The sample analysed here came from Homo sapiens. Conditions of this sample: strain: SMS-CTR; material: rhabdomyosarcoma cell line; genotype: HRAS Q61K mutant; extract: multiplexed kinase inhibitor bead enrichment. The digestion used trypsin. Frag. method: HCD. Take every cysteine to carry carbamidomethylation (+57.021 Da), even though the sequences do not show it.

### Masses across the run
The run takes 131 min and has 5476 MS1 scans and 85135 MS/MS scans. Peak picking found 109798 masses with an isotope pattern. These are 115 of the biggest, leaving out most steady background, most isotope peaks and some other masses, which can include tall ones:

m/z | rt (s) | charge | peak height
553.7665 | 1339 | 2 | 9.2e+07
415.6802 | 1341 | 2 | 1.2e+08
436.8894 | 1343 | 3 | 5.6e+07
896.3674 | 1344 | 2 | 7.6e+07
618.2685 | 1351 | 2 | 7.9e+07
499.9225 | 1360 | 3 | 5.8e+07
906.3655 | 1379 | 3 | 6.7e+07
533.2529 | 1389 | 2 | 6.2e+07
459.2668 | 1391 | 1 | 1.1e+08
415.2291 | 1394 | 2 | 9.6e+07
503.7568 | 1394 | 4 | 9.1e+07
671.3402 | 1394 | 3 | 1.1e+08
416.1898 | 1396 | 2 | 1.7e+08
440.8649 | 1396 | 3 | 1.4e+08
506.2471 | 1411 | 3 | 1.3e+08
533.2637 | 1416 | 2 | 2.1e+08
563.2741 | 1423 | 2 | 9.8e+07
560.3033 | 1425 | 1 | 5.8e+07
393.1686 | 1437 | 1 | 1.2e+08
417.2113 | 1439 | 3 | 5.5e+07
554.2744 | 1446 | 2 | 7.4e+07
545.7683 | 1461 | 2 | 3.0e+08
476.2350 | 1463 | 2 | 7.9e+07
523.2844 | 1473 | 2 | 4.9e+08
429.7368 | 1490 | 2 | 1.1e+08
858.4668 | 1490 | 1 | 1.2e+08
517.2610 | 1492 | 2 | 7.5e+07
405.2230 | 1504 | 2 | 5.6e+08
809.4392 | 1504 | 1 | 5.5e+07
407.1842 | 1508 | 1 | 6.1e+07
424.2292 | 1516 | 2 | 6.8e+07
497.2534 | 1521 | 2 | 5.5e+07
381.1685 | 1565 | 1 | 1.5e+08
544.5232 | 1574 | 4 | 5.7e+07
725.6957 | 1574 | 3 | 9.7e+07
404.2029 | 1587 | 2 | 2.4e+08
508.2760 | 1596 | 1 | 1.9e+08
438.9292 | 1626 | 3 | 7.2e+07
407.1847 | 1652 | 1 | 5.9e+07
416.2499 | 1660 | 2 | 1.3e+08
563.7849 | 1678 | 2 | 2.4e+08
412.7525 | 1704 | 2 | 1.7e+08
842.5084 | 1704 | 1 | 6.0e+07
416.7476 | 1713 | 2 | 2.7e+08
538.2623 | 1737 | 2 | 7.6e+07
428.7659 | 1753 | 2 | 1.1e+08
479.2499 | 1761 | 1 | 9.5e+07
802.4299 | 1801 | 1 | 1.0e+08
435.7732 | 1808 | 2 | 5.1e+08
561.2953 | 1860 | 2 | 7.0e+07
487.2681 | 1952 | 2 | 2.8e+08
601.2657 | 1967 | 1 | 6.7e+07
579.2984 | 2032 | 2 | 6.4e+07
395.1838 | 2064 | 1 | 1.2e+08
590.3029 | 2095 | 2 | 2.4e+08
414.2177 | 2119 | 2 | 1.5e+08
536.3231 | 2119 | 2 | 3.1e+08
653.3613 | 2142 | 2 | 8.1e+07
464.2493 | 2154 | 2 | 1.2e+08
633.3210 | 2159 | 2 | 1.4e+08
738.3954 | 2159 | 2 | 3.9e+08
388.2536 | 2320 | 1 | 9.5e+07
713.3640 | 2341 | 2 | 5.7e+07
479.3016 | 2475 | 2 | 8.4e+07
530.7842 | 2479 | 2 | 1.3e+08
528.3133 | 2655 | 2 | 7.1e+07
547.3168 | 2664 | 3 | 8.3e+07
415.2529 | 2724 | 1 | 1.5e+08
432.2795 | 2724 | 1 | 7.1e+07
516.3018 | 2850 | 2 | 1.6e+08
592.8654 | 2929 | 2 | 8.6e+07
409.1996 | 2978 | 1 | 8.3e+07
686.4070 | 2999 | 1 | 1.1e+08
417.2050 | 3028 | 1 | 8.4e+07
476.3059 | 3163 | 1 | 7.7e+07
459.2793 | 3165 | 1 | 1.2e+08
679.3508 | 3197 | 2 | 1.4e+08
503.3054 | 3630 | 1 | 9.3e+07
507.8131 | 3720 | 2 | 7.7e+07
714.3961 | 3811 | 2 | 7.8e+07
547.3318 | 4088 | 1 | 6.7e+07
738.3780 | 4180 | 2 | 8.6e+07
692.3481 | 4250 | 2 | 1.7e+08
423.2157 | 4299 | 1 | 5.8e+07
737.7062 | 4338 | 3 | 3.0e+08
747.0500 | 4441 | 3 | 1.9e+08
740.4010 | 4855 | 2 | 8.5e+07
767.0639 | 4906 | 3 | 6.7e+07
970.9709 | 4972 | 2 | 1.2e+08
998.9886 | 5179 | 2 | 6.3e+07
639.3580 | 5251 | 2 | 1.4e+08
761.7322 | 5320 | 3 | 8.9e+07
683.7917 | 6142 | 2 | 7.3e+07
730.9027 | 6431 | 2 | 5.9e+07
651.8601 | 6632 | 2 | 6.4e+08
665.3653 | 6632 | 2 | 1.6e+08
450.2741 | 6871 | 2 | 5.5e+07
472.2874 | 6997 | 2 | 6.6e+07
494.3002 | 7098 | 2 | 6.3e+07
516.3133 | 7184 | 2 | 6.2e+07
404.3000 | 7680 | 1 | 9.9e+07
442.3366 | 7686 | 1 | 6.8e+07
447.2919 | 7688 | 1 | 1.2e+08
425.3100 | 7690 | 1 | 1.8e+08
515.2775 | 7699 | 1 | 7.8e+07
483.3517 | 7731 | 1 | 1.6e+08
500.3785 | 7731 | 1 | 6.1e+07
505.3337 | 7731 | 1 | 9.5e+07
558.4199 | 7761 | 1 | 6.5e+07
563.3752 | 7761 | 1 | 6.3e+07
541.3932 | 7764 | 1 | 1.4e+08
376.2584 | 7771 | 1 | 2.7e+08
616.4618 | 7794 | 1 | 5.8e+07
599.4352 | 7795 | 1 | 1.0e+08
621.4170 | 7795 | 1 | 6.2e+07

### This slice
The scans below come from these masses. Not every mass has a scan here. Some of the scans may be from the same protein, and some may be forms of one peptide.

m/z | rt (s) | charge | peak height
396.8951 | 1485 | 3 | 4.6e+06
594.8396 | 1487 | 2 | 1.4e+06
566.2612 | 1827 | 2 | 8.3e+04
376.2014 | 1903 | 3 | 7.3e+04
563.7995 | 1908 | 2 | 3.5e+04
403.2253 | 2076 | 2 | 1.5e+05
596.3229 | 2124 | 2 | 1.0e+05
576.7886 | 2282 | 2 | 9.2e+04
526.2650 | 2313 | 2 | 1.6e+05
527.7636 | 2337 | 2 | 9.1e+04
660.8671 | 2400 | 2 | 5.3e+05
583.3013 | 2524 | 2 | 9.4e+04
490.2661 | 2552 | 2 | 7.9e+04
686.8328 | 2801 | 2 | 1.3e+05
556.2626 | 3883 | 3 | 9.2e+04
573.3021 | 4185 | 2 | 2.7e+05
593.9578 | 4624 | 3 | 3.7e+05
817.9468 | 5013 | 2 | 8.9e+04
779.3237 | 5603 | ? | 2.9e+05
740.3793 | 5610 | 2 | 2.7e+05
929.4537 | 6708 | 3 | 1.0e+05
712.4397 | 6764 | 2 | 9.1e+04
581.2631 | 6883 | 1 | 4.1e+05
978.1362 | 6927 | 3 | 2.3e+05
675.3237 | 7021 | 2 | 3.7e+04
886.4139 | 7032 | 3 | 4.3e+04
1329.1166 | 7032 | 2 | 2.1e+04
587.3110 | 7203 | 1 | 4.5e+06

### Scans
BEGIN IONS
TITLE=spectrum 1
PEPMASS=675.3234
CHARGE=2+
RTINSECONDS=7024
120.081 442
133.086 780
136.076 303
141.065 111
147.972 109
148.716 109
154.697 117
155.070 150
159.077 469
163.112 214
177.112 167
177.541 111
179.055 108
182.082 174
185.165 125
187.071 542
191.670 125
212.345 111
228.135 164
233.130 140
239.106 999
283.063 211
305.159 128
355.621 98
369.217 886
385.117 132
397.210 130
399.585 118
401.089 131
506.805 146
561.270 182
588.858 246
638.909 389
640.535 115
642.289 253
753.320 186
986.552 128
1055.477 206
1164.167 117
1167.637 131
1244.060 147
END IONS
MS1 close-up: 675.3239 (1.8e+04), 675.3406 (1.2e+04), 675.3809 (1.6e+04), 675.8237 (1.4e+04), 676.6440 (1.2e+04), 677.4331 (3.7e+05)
Assignments: 182.082 y1 +Y, 561.270 y4 +HEI, 187.071 b2 +DA, 1055.477 b9, 159.077 a2, 120.081 immonium F, 136.076 immonium Y
Best candidate: DAVQDFLHEIY
P(correct): 0.60
Close rivals: anything else - 0.40

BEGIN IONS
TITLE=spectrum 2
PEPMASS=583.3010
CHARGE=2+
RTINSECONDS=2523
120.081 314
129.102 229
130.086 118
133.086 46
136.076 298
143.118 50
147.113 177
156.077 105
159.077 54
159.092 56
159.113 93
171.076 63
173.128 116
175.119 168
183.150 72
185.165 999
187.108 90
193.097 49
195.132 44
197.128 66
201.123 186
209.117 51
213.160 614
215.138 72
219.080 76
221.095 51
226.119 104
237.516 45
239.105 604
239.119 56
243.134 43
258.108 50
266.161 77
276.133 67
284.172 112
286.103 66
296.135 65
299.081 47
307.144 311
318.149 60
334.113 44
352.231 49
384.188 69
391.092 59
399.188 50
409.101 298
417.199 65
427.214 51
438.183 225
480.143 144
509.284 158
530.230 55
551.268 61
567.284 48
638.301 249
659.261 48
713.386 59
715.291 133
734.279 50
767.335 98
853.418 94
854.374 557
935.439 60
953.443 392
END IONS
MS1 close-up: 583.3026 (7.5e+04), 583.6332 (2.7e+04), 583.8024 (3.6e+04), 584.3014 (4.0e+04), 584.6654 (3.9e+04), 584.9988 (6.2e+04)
Assignments: 147.113 y1 +K, 307.144 y2 +C, 438.183 y3 +M, 551.268 y4 +L, 638.301 y5 +S, 767.335 y6 +E, 854.374 y7 +S, 953.443 y8 +V, 213.160 b2 +VL, 129.102 y1-H2O, 130.086 y1-NH3, 935.439 y8-H2O, 185.165 a2, 159.113 int. VS-CO, 173.128 int. SL-CO, 187.108 int. VS, 201.123 int. SL, 417.199 int. SESL
Best candidate: VLVSESLMCK
P(correct): 0.99

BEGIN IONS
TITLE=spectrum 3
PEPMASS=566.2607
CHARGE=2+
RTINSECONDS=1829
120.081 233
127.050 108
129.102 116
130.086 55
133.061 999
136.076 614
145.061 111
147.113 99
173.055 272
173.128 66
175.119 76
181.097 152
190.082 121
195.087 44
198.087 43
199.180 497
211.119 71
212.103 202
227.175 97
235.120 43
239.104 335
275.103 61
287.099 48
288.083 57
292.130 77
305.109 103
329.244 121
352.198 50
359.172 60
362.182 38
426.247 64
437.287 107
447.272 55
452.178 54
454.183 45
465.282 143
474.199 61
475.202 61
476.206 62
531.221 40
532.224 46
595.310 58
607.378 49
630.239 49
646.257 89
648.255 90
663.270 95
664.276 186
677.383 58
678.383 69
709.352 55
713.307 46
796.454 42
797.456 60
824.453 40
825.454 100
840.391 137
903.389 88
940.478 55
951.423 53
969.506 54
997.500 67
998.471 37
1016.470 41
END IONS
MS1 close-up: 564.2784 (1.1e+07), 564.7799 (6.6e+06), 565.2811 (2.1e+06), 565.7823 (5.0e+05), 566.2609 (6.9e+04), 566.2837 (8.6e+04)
Assignments: 147.113 y1 +K, 595.310 y5, 709.352 y6 +N, 840.391 y7 +M, 292.130 b2 +YQ, 129.102 y1-H2O, 130.086 y1-NH3, 951.423 y8-NH3, 275.103 b2-NH3, 120.081 immonium F, 136.076 immonium Y
Best candidate: YQMNFETAK
P(correct): 0.80
Close rivals: anything else - 0.20

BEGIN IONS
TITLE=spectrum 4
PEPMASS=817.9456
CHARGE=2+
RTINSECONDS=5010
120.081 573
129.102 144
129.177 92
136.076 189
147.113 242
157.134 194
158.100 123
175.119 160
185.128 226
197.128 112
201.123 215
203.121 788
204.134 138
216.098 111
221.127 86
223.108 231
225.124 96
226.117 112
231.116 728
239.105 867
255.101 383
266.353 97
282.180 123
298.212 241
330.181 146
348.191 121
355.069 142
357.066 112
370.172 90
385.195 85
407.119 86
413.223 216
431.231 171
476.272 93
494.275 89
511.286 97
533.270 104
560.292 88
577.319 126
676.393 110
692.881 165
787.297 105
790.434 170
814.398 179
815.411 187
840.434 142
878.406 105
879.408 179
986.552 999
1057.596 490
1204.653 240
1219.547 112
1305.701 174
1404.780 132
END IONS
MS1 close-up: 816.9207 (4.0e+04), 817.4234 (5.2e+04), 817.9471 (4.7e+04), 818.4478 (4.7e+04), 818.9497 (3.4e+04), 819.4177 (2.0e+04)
Assignments: 147.113 y1 +K, 476.272 y4 +TEV, 577.319 y5 +T, 676.393 y6 +V, 790.434 y7 +N, 986.552 y9 +PV, 1057.596 y10 +A, 1204.653 y11 +F, 1305.701 y12 +T, 1404.780 y13 +V, 231.116 b2 +MV, 330.181 b3 +V, 431.231 b4 +T, 129.102 y1-H2O, 413.223 b4-H2O, 560.292 b5-H2O, 203.121 a2, 197.128 int. PV, 201.123 int. VT, 348.191 int. VTF, 511.286 int. PVNVT, 120.081 immonium F
Best candidate: MVVTFAPVNVTTEVK
P(correct): 0.99

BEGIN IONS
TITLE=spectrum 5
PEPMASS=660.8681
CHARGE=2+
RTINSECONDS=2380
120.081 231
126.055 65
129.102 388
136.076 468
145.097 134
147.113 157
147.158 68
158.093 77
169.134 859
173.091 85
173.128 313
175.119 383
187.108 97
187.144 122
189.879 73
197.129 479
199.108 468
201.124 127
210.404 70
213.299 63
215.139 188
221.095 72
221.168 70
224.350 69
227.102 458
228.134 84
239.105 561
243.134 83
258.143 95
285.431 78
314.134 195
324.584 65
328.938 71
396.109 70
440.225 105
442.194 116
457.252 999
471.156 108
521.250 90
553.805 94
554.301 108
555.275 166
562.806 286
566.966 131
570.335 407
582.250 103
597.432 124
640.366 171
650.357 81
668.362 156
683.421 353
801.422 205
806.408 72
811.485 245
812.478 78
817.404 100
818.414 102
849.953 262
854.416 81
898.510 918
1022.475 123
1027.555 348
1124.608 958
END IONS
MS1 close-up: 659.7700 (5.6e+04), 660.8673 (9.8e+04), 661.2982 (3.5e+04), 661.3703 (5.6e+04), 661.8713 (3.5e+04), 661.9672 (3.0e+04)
Assignments: 175.119 y1 +R, 457.252 y4 +PGQ, 570.335 y5 +L, 683.421 y6 +L, 811.485 y7 +Q, 898.510 y8 +S, 1027.555 y9 +E, 1124.608 y10 +P, 562.806 y10++, 197.129 b2 +PV, 158.093 y1-NH3, 440.225 y4-NH3, 553.805 y10-H2O++, 169.134 a2, 199.108 int. PE-CO, 227.102 int. PE, 314.134 int. PES, 442.194 int. PESQ, 555.275 int. PESQL, 668.362 int. PESQLL
Best candidate: PVPESQLLPGQR
P(correct): 0.99

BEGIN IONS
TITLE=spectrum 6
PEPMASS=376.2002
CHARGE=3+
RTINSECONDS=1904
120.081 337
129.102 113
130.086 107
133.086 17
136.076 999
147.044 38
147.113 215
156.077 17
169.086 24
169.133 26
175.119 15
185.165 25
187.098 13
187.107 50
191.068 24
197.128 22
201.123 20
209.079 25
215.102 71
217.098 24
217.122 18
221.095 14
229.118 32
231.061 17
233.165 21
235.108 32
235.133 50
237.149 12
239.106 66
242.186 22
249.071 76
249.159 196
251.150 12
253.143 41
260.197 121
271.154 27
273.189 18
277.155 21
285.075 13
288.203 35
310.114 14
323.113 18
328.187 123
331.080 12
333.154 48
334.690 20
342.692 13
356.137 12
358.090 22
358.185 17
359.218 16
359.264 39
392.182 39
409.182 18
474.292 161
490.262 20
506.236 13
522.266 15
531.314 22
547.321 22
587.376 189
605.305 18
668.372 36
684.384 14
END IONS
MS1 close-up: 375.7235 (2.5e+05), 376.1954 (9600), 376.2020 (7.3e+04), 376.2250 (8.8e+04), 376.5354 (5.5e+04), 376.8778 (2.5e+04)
Assignments: 147.113 y1 +K, 260.197 y2 +I, 359.264 y3 +V, 474.292 y4 +D, 531.314 y5 +G, 668.372 y6 +H, 334.690 y6++, 490.262 y9++ +DPV, 129.102 y1-H2O, 130.086 y1-NH3, 242.186 y2-H2O, 235.108 a2, 310.114 int. HGD, 328.187 int. DVI, 409.182 int. VHGD, 506.236 int. PVHGD, 605.305 int. PVHGDV, 120.081 immonium F
Best candidate: FDPVHGDVIK
P(correct): 0.99

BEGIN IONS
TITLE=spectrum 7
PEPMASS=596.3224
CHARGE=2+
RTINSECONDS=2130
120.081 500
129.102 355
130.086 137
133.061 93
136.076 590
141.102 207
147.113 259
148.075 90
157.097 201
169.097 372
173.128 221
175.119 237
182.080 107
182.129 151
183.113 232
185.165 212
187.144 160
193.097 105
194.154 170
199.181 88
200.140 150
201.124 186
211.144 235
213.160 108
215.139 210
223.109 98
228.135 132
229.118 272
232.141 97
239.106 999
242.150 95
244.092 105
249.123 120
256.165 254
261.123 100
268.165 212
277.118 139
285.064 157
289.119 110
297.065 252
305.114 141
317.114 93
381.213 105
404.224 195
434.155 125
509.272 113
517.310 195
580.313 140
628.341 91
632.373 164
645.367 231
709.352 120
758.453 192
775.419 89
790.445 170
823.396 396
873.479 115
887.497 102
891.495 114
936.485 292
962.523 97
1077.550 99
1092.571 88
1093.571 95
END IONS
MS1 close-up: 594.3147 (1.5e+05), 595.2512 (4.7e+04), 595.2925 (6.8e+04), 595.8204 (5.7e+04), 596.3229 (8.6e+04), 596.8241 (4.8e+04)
Assignments: 147.113 y1 +K, 381.213 y3 +FS, 509.272 y4 +Q, 580.313 y5 +A, 709.352 y6 +E, 823.396 y7 +N, 936.485 y8 +I, 1092.571 y10 +GV, 157.097 b2 +VG, 256.165 b3 +V, 130.086 y1-NH3, 129.102 a2, 120.081 immonium F, 1093.571 y10 M+1
Best candidate: VGVINEAQFSK
P(correct): 0.99

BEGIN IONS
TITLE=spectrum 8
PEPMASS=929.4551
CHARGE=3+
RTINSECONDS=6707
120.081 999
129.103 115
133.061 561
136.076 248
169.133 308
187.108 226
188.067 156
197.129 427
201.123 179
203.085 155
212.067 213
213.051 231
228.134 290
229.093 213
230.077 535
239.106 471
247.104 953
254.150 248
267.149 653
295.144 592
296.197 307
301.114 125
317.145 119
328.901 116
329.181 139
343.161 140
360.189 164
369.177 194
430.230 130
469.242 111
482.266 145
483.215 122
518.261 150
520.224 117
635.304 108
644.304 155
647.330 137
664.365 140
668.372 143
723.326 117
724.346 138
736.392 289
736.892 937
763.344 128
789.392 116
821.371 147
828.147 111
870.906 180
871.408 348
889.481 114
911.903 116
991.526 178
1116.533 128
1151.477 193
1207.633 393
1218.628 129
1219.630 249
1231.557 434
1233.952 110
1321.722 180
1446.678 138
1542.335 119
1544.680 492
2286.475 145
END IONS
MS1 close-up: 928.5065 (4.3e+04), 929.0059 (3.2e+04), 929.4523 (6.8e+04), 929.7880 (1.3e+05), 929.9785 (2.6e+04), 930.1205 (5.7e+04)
Assignments: 133.061 y1 +N, 247.104 y2 +N, 360.189 y3 +I, 518.261 y5 +GT, 295.144 b2 +FF, 1116.533 b9, 1231.557 b10 +D, 1544.680 b13 +PSE, 821.371 b14++ +P, 870.906 b15++ +V, 229.093 y2-H2O, 230.077 y2-NH3, 343.161 y3-NH3, 267.149 a2, 296.197 int. PVV, 301.114 int. DGQ, 317.145 int. TSQ, 329.181 int. SQL, 430.230 int. TSQL, 120.081 immonium F, 871.408 b15++ M+1
Best candidate: FFVDGQWVHDPSEPVVTSQLGTINN
P(correct): 0.90

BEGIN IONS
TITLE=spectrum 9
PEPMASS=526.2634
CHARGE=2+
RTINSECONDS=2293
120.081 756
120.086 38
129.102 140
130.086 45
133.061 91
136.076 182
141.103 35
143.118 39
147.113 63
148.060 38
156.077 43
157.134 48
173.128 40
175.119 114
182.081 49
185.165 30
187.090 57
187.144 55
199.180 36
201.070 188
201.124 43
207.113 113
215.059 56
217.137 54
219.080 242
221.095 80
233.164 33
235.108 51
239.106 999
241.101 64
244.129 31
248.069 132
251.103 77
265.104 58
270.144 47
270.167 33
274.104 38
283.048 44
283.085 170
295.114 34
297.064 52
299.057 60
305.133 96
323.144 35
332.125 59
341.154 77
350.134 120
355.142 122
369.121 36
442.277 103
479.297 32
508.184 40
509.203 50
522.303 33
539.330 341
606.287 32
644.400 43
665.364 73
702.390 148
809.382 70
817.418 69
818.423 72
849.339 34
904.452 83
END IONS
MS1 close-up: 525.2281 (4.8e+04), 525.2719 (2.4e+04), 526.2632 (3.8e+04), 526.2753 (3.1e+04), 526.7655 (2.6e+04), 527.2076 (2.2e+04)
Assignments: 175.119 y1 +R, 442.277 y4 +PLG, 539.330 y5 +P, 270.167 y5++, 702.390 y6 +Y, 817.418 y7 +D, 904.452 y8 +S, 235.108 b2 +FS, 350.134 b3 +D, 522.303 y5-NH3, 332.125 b3-H2O, 207.113 a2, 120.081 immonium F, 136.076 immonium Y, 818.423 y7 M+1
Best candidate: FSDYPPLGR
P(correct): 0.99

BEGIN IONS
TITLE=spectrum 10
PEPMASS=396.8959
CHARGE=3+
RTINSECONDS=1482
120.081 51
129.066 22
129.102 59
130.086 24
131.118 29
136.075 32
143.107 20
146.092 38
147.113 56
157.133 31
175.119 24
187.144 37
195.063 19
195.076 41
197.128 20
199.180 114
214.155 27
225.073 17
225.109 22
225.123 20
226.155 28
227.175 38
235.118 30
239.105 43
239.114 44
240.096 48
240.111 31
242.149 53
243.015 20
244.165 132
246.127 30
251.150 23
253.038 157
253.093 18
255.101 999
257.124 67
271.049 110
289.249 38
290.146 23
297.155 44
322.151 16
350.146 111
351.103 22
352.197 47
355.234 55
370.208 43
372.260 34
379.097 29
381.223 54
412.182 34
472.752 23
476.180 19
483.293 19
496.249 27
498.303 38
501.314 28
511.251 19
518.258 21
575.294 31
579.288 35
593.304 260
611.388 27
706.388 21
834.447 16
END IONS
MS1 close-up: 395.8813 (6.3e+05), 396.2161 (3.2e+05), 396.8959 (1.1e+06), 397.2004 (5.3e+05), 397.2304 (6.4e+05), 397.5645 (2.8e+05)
Assignments: 147.113 y1 +K, 244.165 y2 +P, 381.223 y3 +H, 496.249 y4 +D, 593.304 y5 +P, 297.155 y5++, 706.388 y6 +I, 834.447 y7 +Q, 227.175 b2 +IL, 355.234 b3 +Q, 483.293 b4 +Q, 129.102 y1-H2O, 130.086 y1-NH3, 226.155 y2-H2O, 575.294 y5-H2O, 472.752 y8-H2O++, 199.180 a2, 350.146 int. PDH, 370.208 int. LQQ
Best candidate: ILQQIPDHPK
P(correct): 0.99

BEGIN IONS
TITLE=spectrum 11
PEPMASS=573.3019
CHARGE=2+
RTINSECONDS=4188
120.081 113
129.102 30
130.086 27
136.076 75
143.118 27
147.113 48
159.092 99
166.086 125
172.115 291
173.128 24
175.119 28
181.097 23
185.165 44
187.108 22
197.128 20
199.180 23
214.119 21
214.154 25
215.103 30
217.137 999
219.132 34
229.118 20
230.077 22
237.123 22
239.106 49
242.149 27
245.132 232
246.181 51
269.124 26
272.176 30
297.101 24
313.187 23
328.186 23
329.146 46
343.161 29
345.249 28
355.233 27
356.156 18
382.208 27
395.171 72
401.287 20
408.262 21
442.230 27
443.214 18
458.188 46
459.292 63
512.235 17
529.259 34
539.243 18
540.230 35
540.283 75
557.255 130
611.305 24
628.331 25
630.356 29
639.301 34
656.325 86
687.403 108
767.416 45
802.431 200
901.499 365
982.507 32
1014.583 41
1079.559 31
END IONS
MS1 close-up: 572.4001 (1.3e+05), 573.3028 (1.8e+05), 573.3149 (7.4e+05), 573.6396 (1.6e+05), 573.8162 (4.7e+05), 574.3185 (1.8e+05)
Assignments: 166.086 y1 +F, 237.123 y2 +A, 242.149 b2 +QL, 355.233 b3 +L, 408.262 b4-H2O, 214.154 a2, 120.081 immonium F
Best candidate: QLLAPGNSAGAF
P(correct): 0.30
Close rivals: anything else - 0.70

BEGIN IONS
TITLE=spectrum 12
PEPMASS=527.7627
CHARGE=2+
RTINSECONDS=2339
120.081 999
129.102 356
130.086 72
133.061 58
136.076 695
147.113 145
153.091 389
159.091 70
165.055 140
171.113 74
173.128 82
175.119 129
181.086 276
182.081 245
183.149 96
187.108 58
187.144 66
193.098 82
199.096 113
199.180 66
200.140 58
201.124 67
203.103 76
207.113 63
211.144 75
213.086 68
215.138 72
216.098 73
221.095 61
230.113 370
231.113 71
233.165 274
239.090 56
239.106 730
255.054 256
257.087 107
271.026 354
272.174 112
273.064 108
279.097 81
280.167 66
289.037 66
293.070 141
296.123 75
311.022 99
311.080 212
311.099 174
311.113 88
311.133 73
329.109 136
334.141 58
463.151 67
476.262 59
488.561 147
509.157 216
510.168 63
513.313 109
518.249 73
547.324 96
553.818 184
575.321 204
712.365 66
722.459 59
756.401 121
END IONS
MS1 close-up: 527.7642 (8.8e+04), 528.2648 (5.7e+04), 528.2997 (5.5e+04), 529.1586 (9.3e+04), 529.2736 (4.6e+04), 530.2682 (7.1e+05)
Assignments: 182.081 y1 +Y, 296.123 y2 +N, 575.321 b5, 279.097 y2-NH3, 547.324 a5, 334.141 int. EGF, 120.081 immonium F, 136.076 immonium Y
Best candidate: KEGFIPSNY
P(correct): 0.65
Close rivals: anything else - 0.35

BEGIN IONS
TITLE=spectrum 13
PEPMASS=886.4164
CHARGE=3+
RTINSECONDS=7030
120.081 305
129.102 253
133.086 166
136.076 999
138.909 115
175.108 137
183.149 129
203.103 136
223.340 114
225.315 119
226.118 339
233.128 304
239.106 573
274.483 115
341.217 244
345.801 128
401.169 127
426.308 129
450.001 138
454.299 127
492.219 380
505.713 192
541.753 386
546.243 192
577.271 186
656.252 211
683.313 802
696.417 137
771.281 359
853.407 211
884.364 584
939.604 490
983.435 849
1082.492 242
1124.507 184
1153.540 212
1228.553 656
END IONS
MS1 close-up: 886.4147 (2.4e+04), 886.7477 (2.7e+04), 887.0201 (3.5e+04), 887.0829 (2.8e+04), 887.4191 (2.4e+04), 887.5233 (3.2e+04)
Assignments: 546.243 y5, 853.407 y8 +GIH, 1228.553 y11 +PYD, 656.252 b6, 771.281 b7 +D, 884.364 b8 +I, 983.435 b9 +V, 1153.540 b11 +VA, 683.313 int. PYDGIH, 136.076 immonium Y
Best candidate: DPEEQGDIVVALYPYDGIHPDDLS
P(correct): 0.90

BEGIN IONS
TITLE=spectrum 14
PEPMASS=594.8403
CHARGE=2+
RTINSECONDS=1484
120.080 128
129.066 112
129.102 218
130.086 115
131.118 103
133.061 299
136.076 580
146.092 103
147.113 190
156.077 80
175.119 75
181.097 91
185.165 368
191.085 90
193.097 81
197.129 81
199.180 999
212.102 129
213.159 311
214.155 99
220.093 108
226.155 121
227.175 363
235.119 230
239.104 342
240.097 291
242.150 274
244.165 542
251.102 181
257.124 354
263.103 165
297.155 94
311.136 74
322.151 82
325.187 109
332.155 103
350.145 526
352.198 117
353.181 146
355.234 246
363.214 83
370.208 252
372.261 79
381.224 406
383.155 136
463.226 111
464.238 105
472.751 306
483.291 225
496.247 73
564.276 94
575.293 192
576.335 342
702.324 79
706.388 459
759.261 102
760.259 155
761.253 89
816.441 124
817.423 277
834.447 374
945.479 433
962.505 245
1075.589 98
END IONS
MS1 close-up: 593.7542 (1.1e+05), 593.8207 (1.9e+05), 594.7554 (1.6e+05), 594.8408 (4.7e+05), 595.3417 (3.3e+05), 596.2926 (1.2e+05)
Same neutral mass as scan 10, at another charge and at about the same time. Shared peaks include that scan's b4, y1, y2, y3, y4, y5++, y6 and y7.
Assignments: 147.113 y1 +K, 244.165 y2 +P, 381.224 y3 +H, 496.247 y4 +D, 297.155 y5++ +P, 706.388 y6 +I, 834.447 y7 +Q, 962.505 y8 +Q, 1075.589 y9 +L, 227.175 b2 +IL, 355.234 b3 +Q, 483.291 b4 +Q, 129.102 y1-H2O, 130.086 y1-NH3, 226.155 y2-H2O, 363.214 y3-H2O, 575.293 y5-H2O, 816.441 y7-H2O, 817.423 y7-NH3, 945.479 y8-NH3, 472.751 y8-H2O++, 199.180 a2, 214.155 int. LQ-CO, 235.119 int. HP, 242.150 int. LQ, 257.124 int. QQ, 350.145 int. PDH, 370.208 int. LQQ
Best candidate: ILQQIPDHPK
P(correct): 0.99

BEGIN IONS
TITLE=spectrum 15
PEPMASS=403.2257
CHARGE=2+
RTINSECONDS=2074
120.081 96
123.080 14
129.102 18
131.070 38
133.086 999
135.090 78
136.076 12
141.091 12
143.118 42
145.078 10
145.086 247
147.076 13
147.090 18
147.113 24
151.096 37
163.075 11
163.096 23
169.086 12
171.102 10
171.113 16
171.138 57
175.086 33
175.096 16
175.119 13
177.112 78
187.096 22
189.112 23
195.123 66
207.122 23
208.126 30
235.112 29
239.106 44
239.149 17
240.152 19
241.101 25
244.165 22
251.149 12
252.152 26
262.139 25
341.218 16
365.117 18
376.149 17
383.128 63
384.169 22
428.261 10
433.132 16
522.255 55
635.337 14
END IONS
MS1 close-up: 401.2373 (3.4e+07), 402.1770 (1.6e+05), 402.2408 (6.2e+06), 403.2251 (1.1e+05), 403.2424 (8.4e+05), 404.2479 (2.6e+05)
Assignments: 147.113 y1 +K, 262.139 y2 +D, 522.255 y4 +PY, 635.337 y5 +L, 171.113 b2 +GL, 129.102 y1-H2O, 143.118 a2, 136.076 immonium Y
Best candidate: GLLPYDK
P(correct): 0.90

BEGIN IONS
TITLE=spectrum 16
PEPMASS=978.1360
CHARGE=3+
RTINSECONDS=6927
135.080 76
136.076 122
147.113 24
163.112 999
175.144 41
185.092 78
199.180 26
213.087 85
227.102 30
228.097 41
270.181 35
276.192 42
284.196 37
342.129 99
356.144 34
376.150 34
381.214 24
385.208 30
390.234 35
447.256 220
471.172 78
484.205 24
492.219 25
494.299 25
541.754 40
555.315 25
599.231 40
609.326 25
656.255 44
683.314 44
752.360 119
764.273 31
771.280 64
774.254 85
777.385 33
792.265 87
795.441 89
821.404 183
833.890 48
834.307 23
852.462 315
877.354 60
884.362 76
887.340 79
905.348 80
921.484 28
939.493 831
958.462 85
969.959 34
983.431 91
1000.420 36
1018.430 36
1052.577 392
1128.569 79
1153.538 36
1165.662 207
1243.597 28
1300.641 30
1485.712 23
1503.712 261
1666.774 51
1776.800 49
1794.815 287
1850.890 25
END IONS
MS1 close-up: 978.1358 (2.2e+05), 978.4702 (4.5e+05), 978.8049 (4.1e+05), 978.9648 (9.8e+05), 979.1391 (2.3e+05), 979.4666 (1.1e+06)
Against scan 13, the neutral mass is about 275.16 Da heavier. The peaks in common include that scan's b6, b7, b8, b9 and b11. Moved by the same mass: that scan's y5 to 821.404 (y7 here), y8 to 1128.569 (y10 here), y11 to 1503.712 (y13 here).
Assignments: 147.113 y1 +K, 381.214 y3 +SF, 494.299 y4 +L, 609.326 y5 +D, 821.404 y7 +PD, 958.462 y8 +H, 1128.569 y10 +GI, 1243.597 y11 +D, 1503.712 y13 +PY, 752.360 y13++, 1666.774 y14 +Y, 833.890 y14++, 1850.890 y16 +AL, 213.087 b2 +DP, 342.129 b3 +E, 471.172 b4 +E, 599.231 b5 +Q, 656.255 b6 +G, 771.280 b7 +D, 884.362 b8 +I, 983.431 b9 +V, 1153.538 b11 +VA, 1485.712 y13-H2O, 185.092 a2, 270.181 int. VVA, 284.196 int. VAL, 356.144 int. PEE, 376.150 int. PYD, 385.208 int. GDIV, 484.205 int. PEEQ, 683.314 int. PYDGIH, 136.076 immonium Y
Best candidate: DPEEQGDIVVALYPYDGIHPDDLSFK
P(correct): 0.99

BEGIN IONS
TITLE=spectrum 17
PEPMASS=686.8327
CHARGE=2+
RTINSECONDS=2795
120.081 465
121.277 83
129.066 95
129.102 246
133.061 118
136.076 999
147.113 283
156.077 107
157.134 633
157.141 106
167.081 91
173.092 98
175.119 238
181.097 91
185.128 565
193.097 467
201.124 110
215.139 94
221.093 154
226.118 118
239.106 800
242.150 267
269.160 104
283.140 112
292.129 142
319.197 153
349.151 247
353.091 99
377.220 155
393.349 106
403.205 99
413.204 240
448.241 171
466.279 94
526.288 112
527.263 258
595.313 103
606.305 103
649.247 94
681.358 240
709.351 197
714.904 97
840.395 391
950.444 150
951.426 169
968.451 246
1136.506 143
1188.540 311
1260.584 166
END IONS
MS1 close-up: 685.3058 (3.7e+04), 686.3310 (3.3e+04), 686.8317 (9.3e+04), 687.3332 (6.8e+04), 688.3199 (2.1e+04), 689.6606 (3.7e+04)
Assignments: 147.113 y1 +K, 319.197 y3 +TA, 448.241 y4 +E, 595.313 y5 +F, 709.351 y6 +N, 840.395 y7 +M, 968.451 y8 +Q, 1188.540 y10 +GY, 185.128 b2 +LA, 242.150 b3 +G, 129.102 y1-H2O, 201.124 y2-NH3, 950.444 y8-H2O, 951.426 y8-NH3, 157.134 a2, 129.066 int. AG, 173.092 int. TA, 193.097 int. GY-CO, 221.093 int. GY, 292.129 int. YQ, 349.151 int. GYQ, 120.081 immonium F, 136.076 immonium Y
Best candidate: LAGYQMNFETAK
P(correct): 0.99

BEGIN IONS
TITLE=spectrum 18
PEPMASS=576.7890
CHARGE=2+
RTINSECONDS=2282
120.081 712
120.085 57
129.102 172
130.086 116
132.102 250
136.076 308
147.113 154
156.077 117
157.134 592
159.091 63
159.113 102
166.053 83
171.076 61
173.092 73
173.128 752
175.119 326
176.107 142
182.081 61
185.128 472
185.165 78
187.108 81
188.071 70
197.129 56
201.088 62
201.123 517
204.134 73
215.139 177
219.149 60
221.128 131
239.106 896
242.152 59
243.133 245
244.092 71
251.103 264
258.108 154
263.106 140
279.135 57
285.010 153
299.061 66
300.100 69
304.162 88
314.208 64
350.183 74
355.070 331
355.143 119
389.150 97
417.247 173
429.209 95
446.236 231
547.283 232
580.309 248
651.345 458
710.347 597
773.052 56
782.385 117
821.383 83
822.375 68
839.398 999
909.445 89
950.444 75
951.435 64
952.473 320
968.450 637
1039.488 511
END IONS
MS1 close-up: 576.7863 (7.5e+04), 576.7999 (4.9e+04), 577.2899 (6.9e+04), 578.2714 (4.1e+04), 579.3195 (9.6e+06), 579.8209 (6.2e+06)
Assignments: 175.119 y1 +R, 304.162 y2 +E, 417.247 y3 +I, 580.309 y4 +Y, 651.345 y5 +A, 782.385 y6 +M, 968.450 y8 +EG, 1039.488 y9 +A, 185.128 b2 +IA, 822.375 y7-NH3, 950.444 y8-H2O, 157.134 a2, 258.108 int. AEG, 389.150 int. AEGM, 136.076 immonium Y
Best candidate: IAEGMAYIER
P(correct): 0.99

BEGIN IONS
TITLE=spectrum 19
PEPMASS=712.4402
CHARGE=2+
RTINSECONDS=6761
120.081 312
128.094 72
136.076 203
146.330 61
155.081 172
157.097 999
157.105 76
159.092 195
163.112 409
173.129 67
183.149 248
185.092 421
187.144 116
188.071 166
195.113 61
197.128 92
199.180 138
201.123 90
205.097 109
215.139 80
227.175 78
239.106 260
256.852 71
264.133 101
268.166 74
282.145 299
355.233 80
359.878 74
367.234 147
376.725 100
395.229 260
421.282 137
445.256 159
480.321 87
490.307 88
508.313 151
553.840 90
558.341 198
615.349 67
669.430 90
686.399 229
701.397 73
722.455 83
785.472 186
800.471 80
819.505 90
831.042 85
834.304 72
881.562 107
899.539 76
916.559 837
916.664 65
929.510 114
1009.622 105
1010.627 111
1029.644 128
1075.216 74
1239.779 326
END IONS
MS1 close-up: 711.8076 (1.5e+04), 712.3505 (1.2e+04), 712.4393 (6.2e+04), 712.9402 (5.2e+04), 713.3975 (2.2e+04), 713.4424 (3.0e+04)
Assignments: 722.455 y6, 819.505 y7 +P, 916.559 y8 +P, 1029.644 y9 +L, 1239.779 y11 +PI, 185.092 b2 +SP, 282.145 b3 +P, 395.229 b4 +I, 508.313 b5 +L, 899.539 y8-NH3, 264.133 b3-H2O, 490.307 b5-H2O, 157.097 a2, 367.234 a4, 480.321 a5, 195.113 int. PP, 199.180 int. IL-CO, 227.175 int. IL, 355.233 int. LLQ, 421.282 int. PPIL, 445.256 int. LPPH, 558.341 int. PPHLL, 686.399 int. PPHLLQ
Best candidate: SPPILPPHLLQVI
P(correct): 0.99

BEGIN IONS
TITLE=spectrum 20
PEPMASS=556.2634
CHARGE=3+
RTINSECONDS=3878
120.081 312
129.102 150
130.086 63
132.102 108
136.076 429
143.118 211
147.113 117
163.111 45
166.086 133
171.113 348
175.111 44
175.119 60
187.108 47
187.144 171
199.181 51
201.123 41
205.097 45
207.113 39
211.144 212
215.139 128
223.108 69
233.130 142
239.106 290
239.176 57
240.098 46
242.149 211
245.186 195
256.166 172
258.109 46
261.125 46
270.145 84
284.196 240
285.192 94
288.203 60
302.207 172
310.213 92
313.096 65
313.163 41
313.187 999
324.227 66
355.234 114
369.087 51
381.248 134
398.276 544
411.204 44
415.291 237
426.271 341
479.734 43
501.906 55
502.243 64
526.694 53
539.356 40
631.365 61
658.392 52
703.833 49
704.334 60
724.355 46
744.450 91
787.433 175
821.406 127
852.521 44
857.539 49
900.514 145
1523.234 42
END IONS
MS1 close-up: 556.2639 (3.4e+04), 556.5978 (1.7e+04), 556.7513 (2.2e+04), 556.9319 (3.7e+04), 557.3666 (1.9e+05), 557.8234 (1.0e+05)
Assignments: 147.113 y1 +K, 724.355 y6, 821.406 y7 +P, 411.204 y7++, 479.734 y8++ +H, 703.833 y12++, 501.906 y13+++ +P, 261.125 b2 +YP, 129.102 y1-H2O, 130.086 y1-NH3, 233.130 a2, 120.081 immonium F, 136.076 immonium Y, 502.243 y13+++ M+1, 704.334 y12++ M+1
Best candidate: YPYDGIHPDDLSFK
P(correct): 0.90

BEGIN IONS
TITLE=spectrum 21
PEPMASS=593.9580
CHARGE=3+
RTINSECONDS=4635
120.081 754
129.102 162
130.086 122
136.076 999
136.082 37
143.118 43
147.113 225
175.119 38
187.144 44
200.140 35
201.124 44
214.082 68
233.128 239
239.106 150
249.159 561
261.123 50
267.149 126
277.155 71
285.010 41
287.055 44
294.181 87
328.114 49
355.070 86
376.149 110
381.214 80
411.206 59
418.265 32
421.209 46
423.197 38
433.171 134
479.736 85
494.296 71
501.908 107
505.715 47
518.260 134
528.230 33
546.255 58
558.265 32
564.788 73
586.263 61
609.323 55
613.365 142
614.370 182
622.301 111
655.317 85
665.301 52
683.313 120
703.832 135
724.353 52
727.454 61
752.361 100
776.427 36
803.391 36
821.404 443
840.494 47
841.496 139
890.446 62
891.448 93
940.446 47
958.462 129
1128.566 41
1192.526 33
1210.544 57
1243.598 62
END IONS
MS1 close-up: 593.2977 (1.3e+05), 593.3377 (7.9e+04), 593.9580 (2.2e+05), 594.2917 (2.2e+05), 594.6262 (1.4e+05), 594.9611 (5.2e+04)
Relative to scan 20, the neutral mass is about 113.08 Da heavier. Shared peaks include scan 20's y1, y6, y7, y7++, y8++, y12++ and y13+++.
Assignments: 147.113 y1 +K, 294.181 y2 +F, 381.214 y3 +S, 494.296 y4 +L, 609.323 y5 +D, 724.353 y6 +D, 821.404 y7 +P, 411.206 y7++, 958.462 y8 +H, 479.736 y8++, 1128.566 y10 +GI, 564.788 y10++, 1243.598 y11 +D, 622.301 y11++, 703.832 y12++ +Y, 752.361 y13++ +P, 501.908 y13+++, 277.155 b2 +LY, 129.102 y1-H2O, 130.086 y1-NH3, 803.391 y7-H2O, 940.446 y8-H2O, 249.159 a2, 201.124 int. LS, 233.128 int. YP-CO, 261.123 int. YP, 328.114 int. PDD, 376.149 int. PYD, 423.197 int. DGIH, 433.171 int. PYDG, 528.230 int. PDDLS, 546.255 int. PYDGI, 683.313 int. PYDGIH, 120.081 immonium F, 136.076 immonium Y
Best candidate: LYPYDGIHPDDLSFK
P(correct): 0.99

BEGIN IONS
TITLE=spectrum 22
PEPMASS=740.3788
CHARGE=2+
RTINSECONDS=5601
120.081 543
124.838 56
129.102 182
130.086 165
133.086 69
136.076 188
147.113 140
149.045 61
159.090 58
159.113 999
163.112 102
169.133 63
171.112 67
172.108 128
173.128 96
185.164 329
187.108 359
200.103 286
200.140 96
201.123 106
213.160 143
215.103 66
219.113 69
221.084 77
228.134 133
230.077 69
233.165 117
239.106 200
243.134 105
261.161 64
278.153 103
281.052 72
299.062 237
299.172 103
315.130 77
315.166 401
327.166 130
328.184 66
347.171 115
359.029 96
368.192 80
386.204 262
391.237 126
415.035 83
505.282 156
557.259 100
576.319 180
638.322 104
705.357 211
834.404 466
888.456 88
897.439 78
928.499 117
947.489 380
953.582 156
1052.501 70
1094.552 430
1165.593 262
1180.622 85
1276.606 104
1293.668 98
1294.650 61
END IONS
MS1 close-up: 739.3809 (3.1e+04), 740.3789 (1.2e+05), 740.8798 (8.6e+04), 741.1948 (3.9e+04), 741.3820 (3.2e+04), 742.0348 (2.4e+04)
Assignments: 147.113 y1 +K, 278.153 y2 +M, 391.237 y3 +L, 505.282 y4 +N, 576.319 y5 +A, 705.357 y6 +E, 834.404 y7 +E, 947.489 y8 +L, 1094.552 y9 +F, 1165.593 y10 +A, 1293.668 y11 +Q, 187.108 b2 +SV, 315.166 b3 +Q, 386.204 b4 +A, 129.102 y1-H2O, 130.086 y1-NH3, 1276.606 y11-NH3, 638.322 y11-H2O++, 368.192 b4-H2O, 159.113 a2, 172.108 int. QA-CO, 200.103 int. QA, 200.140 int. VQ-CO, 219.113 int. AF, 228.134 int. VQ, 233.165 int. FL-CO, 243.134 int. LE, 261.161 int. FL, 299.172 int. VQA, 315.130 int. EAN, 347.171 int. QAF, 120.081 immonium F
Best candidate: SVQAFLEEANLMK
P(correct): 0.99

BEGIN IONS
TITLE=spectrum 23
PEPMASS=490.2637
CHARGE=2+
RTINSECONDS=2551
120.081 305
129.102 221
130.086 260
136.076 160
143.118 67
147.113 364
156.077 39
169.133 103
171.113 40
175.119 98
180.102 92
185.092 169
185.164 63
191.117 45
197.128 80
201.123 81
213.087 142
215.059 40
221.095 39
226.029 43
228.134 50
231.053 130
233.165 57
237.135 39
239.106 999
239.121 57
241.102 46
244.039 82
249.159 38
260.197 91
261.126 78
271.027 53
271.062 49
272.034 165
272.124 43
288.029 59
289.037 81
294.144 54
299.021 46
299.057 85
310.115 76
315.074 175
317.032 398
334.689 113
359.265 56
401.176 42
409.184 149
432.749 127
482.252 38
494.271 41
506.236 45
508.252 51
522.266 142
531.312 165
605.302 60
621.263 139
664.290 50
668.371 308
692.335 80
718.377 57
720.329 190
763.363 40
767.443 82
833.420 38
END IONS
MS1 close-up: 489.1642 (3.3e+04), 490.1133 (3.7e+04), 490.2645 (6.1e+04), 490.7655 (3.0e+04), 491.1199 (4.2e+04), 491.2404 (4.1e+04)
Against scan 6, this peptide measures about 147.07 Da lighter. The peaks in common include that scan's y1, y2, y3, y5, y6 and y6++.
Assignments: 147.113 y1 +K, 260.197 y2 +I, 359.265 y3 +V, 531.312 y5 +GD, 668.371 y6 +H, 334.689 y6++, 767.443 y7 +V, 432.749 y8++ +P, 213.087 b2 +DP, 506.236 b5 +VHG, 621.263 b6 +D, 720.329 b7 +V, 833.420 b8 +I, 129.102 y1-H2O, 130.086 y1-NH3, 294.144 b3-H2O, 185.092 a2, 692.335 a7, 272.124 int. GDV, 310.115 int. HGD, 409.184 int. VHGD, 605.302 int. PVHGDV
Best candidate: DPVHGDVIK
P(correct): 0.99

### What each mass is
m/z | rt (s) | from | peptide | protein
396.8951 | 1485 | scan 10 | ILQQIPDHPK | DSC1, a contaminant
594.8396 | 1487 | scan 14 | ILQQIPDHPK | DSC1, a contaminant
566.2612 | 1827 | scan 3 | YQMNFETAK (uncertain) | VDAC1, if the peptide is right
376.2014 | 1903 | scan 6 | FDPVHGDVIK | LYN
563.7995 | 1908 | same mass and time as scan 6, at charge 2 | FDPVHGDVIK | LYN
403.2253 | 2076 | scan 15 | GLLPYDK | MED23
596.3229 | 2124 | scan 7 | VGVINEAQFSK | DSC1, a contaminant
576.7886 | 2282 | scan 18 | IAEGMAYIER | LYN (or a close relative)
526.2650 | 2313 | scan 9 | FSDYPPLGR | EEF1A1 (or a close relative)
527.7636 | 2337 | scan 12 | KEGFIPSNY (uncertain) | LYN, if the peptide is right
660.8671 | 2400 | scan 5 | PVPESQLLPGQR | LYN
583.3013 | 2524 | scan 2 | VLVSESLMCK | LYN
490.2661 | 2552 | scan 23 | DPVHGDVIK | LYN
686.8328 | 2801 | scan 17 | LAGYQMNFETAK | VDAC1
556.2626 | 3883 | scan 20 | YPYDGIHPDDLSFK | LYN
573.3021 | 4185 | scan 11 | QLLAPGNSAGAF (only a guess) | LYN, if the peptide is right
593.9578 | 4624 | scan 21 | LYPYDGIHPDDLSFK | LYN
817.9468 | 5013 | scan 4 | MVVTFAPVNVTTEVK | EEF1A1 (or a close relative)
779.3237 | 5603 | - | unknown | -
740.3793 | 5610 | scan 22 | SVQAFLEEANLMK | LYN
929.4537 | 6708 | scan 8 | FFVDGQWVHDPSEPVVTSQLGTINN | PRKAB2
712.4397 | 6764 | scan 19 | SPPILPPHLLQVI | PRKAB2
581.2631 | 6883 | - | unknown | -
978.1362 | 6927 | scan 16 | DPEEQGDIVVALYPYDGIHPDDLSFK | LYN
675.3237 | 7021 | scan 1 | DAVQDFLHEIY (uncertain) | ATR, if the peptide is right
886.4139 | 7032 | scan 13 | DPEEQGDIVVALYPYDGIHPDDLS | LYN
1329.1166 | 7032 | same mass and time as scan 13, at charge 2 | DPEEQGDIVVALYPYDGIHPDDLS | LYN
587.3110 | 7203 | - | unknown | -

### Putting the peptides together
- Scans 2, 5, 6, 13, 16, 18, 20, 21, 22 and 23: 10 peptides of Tyrosine-protein kinase Lyn (LYN, P07948). These scans cover residues 44-55, 60-85, 172-181, 283-295, 351-360 and 373-382 of its 512 residues. 1 of the peptides could also come from a close relative. Scans 11 and 12 may belong here too.
- Scans 4 and 9: 2 peptides of Elongation factor 1-alpha 1 (EEF1A1, P68104). These scans cover residues 276-290 and 415-423 of its 462 residues. Each could also come from a close relative.
- Scans 7, 10 and 14: 2 peptides of Desmocollin-1 (DSC1, Q08554), a common contaminant. These scans cover residues 283-292 and 434-444 of its 894 residues.
- Scans 8 and 19: 2 peptides of 5'-AMP-activated protein kinase subunit beta-2 (PRKAB2, O43741). These scans cover residues 127-151 and 204-216 of its 272 residues.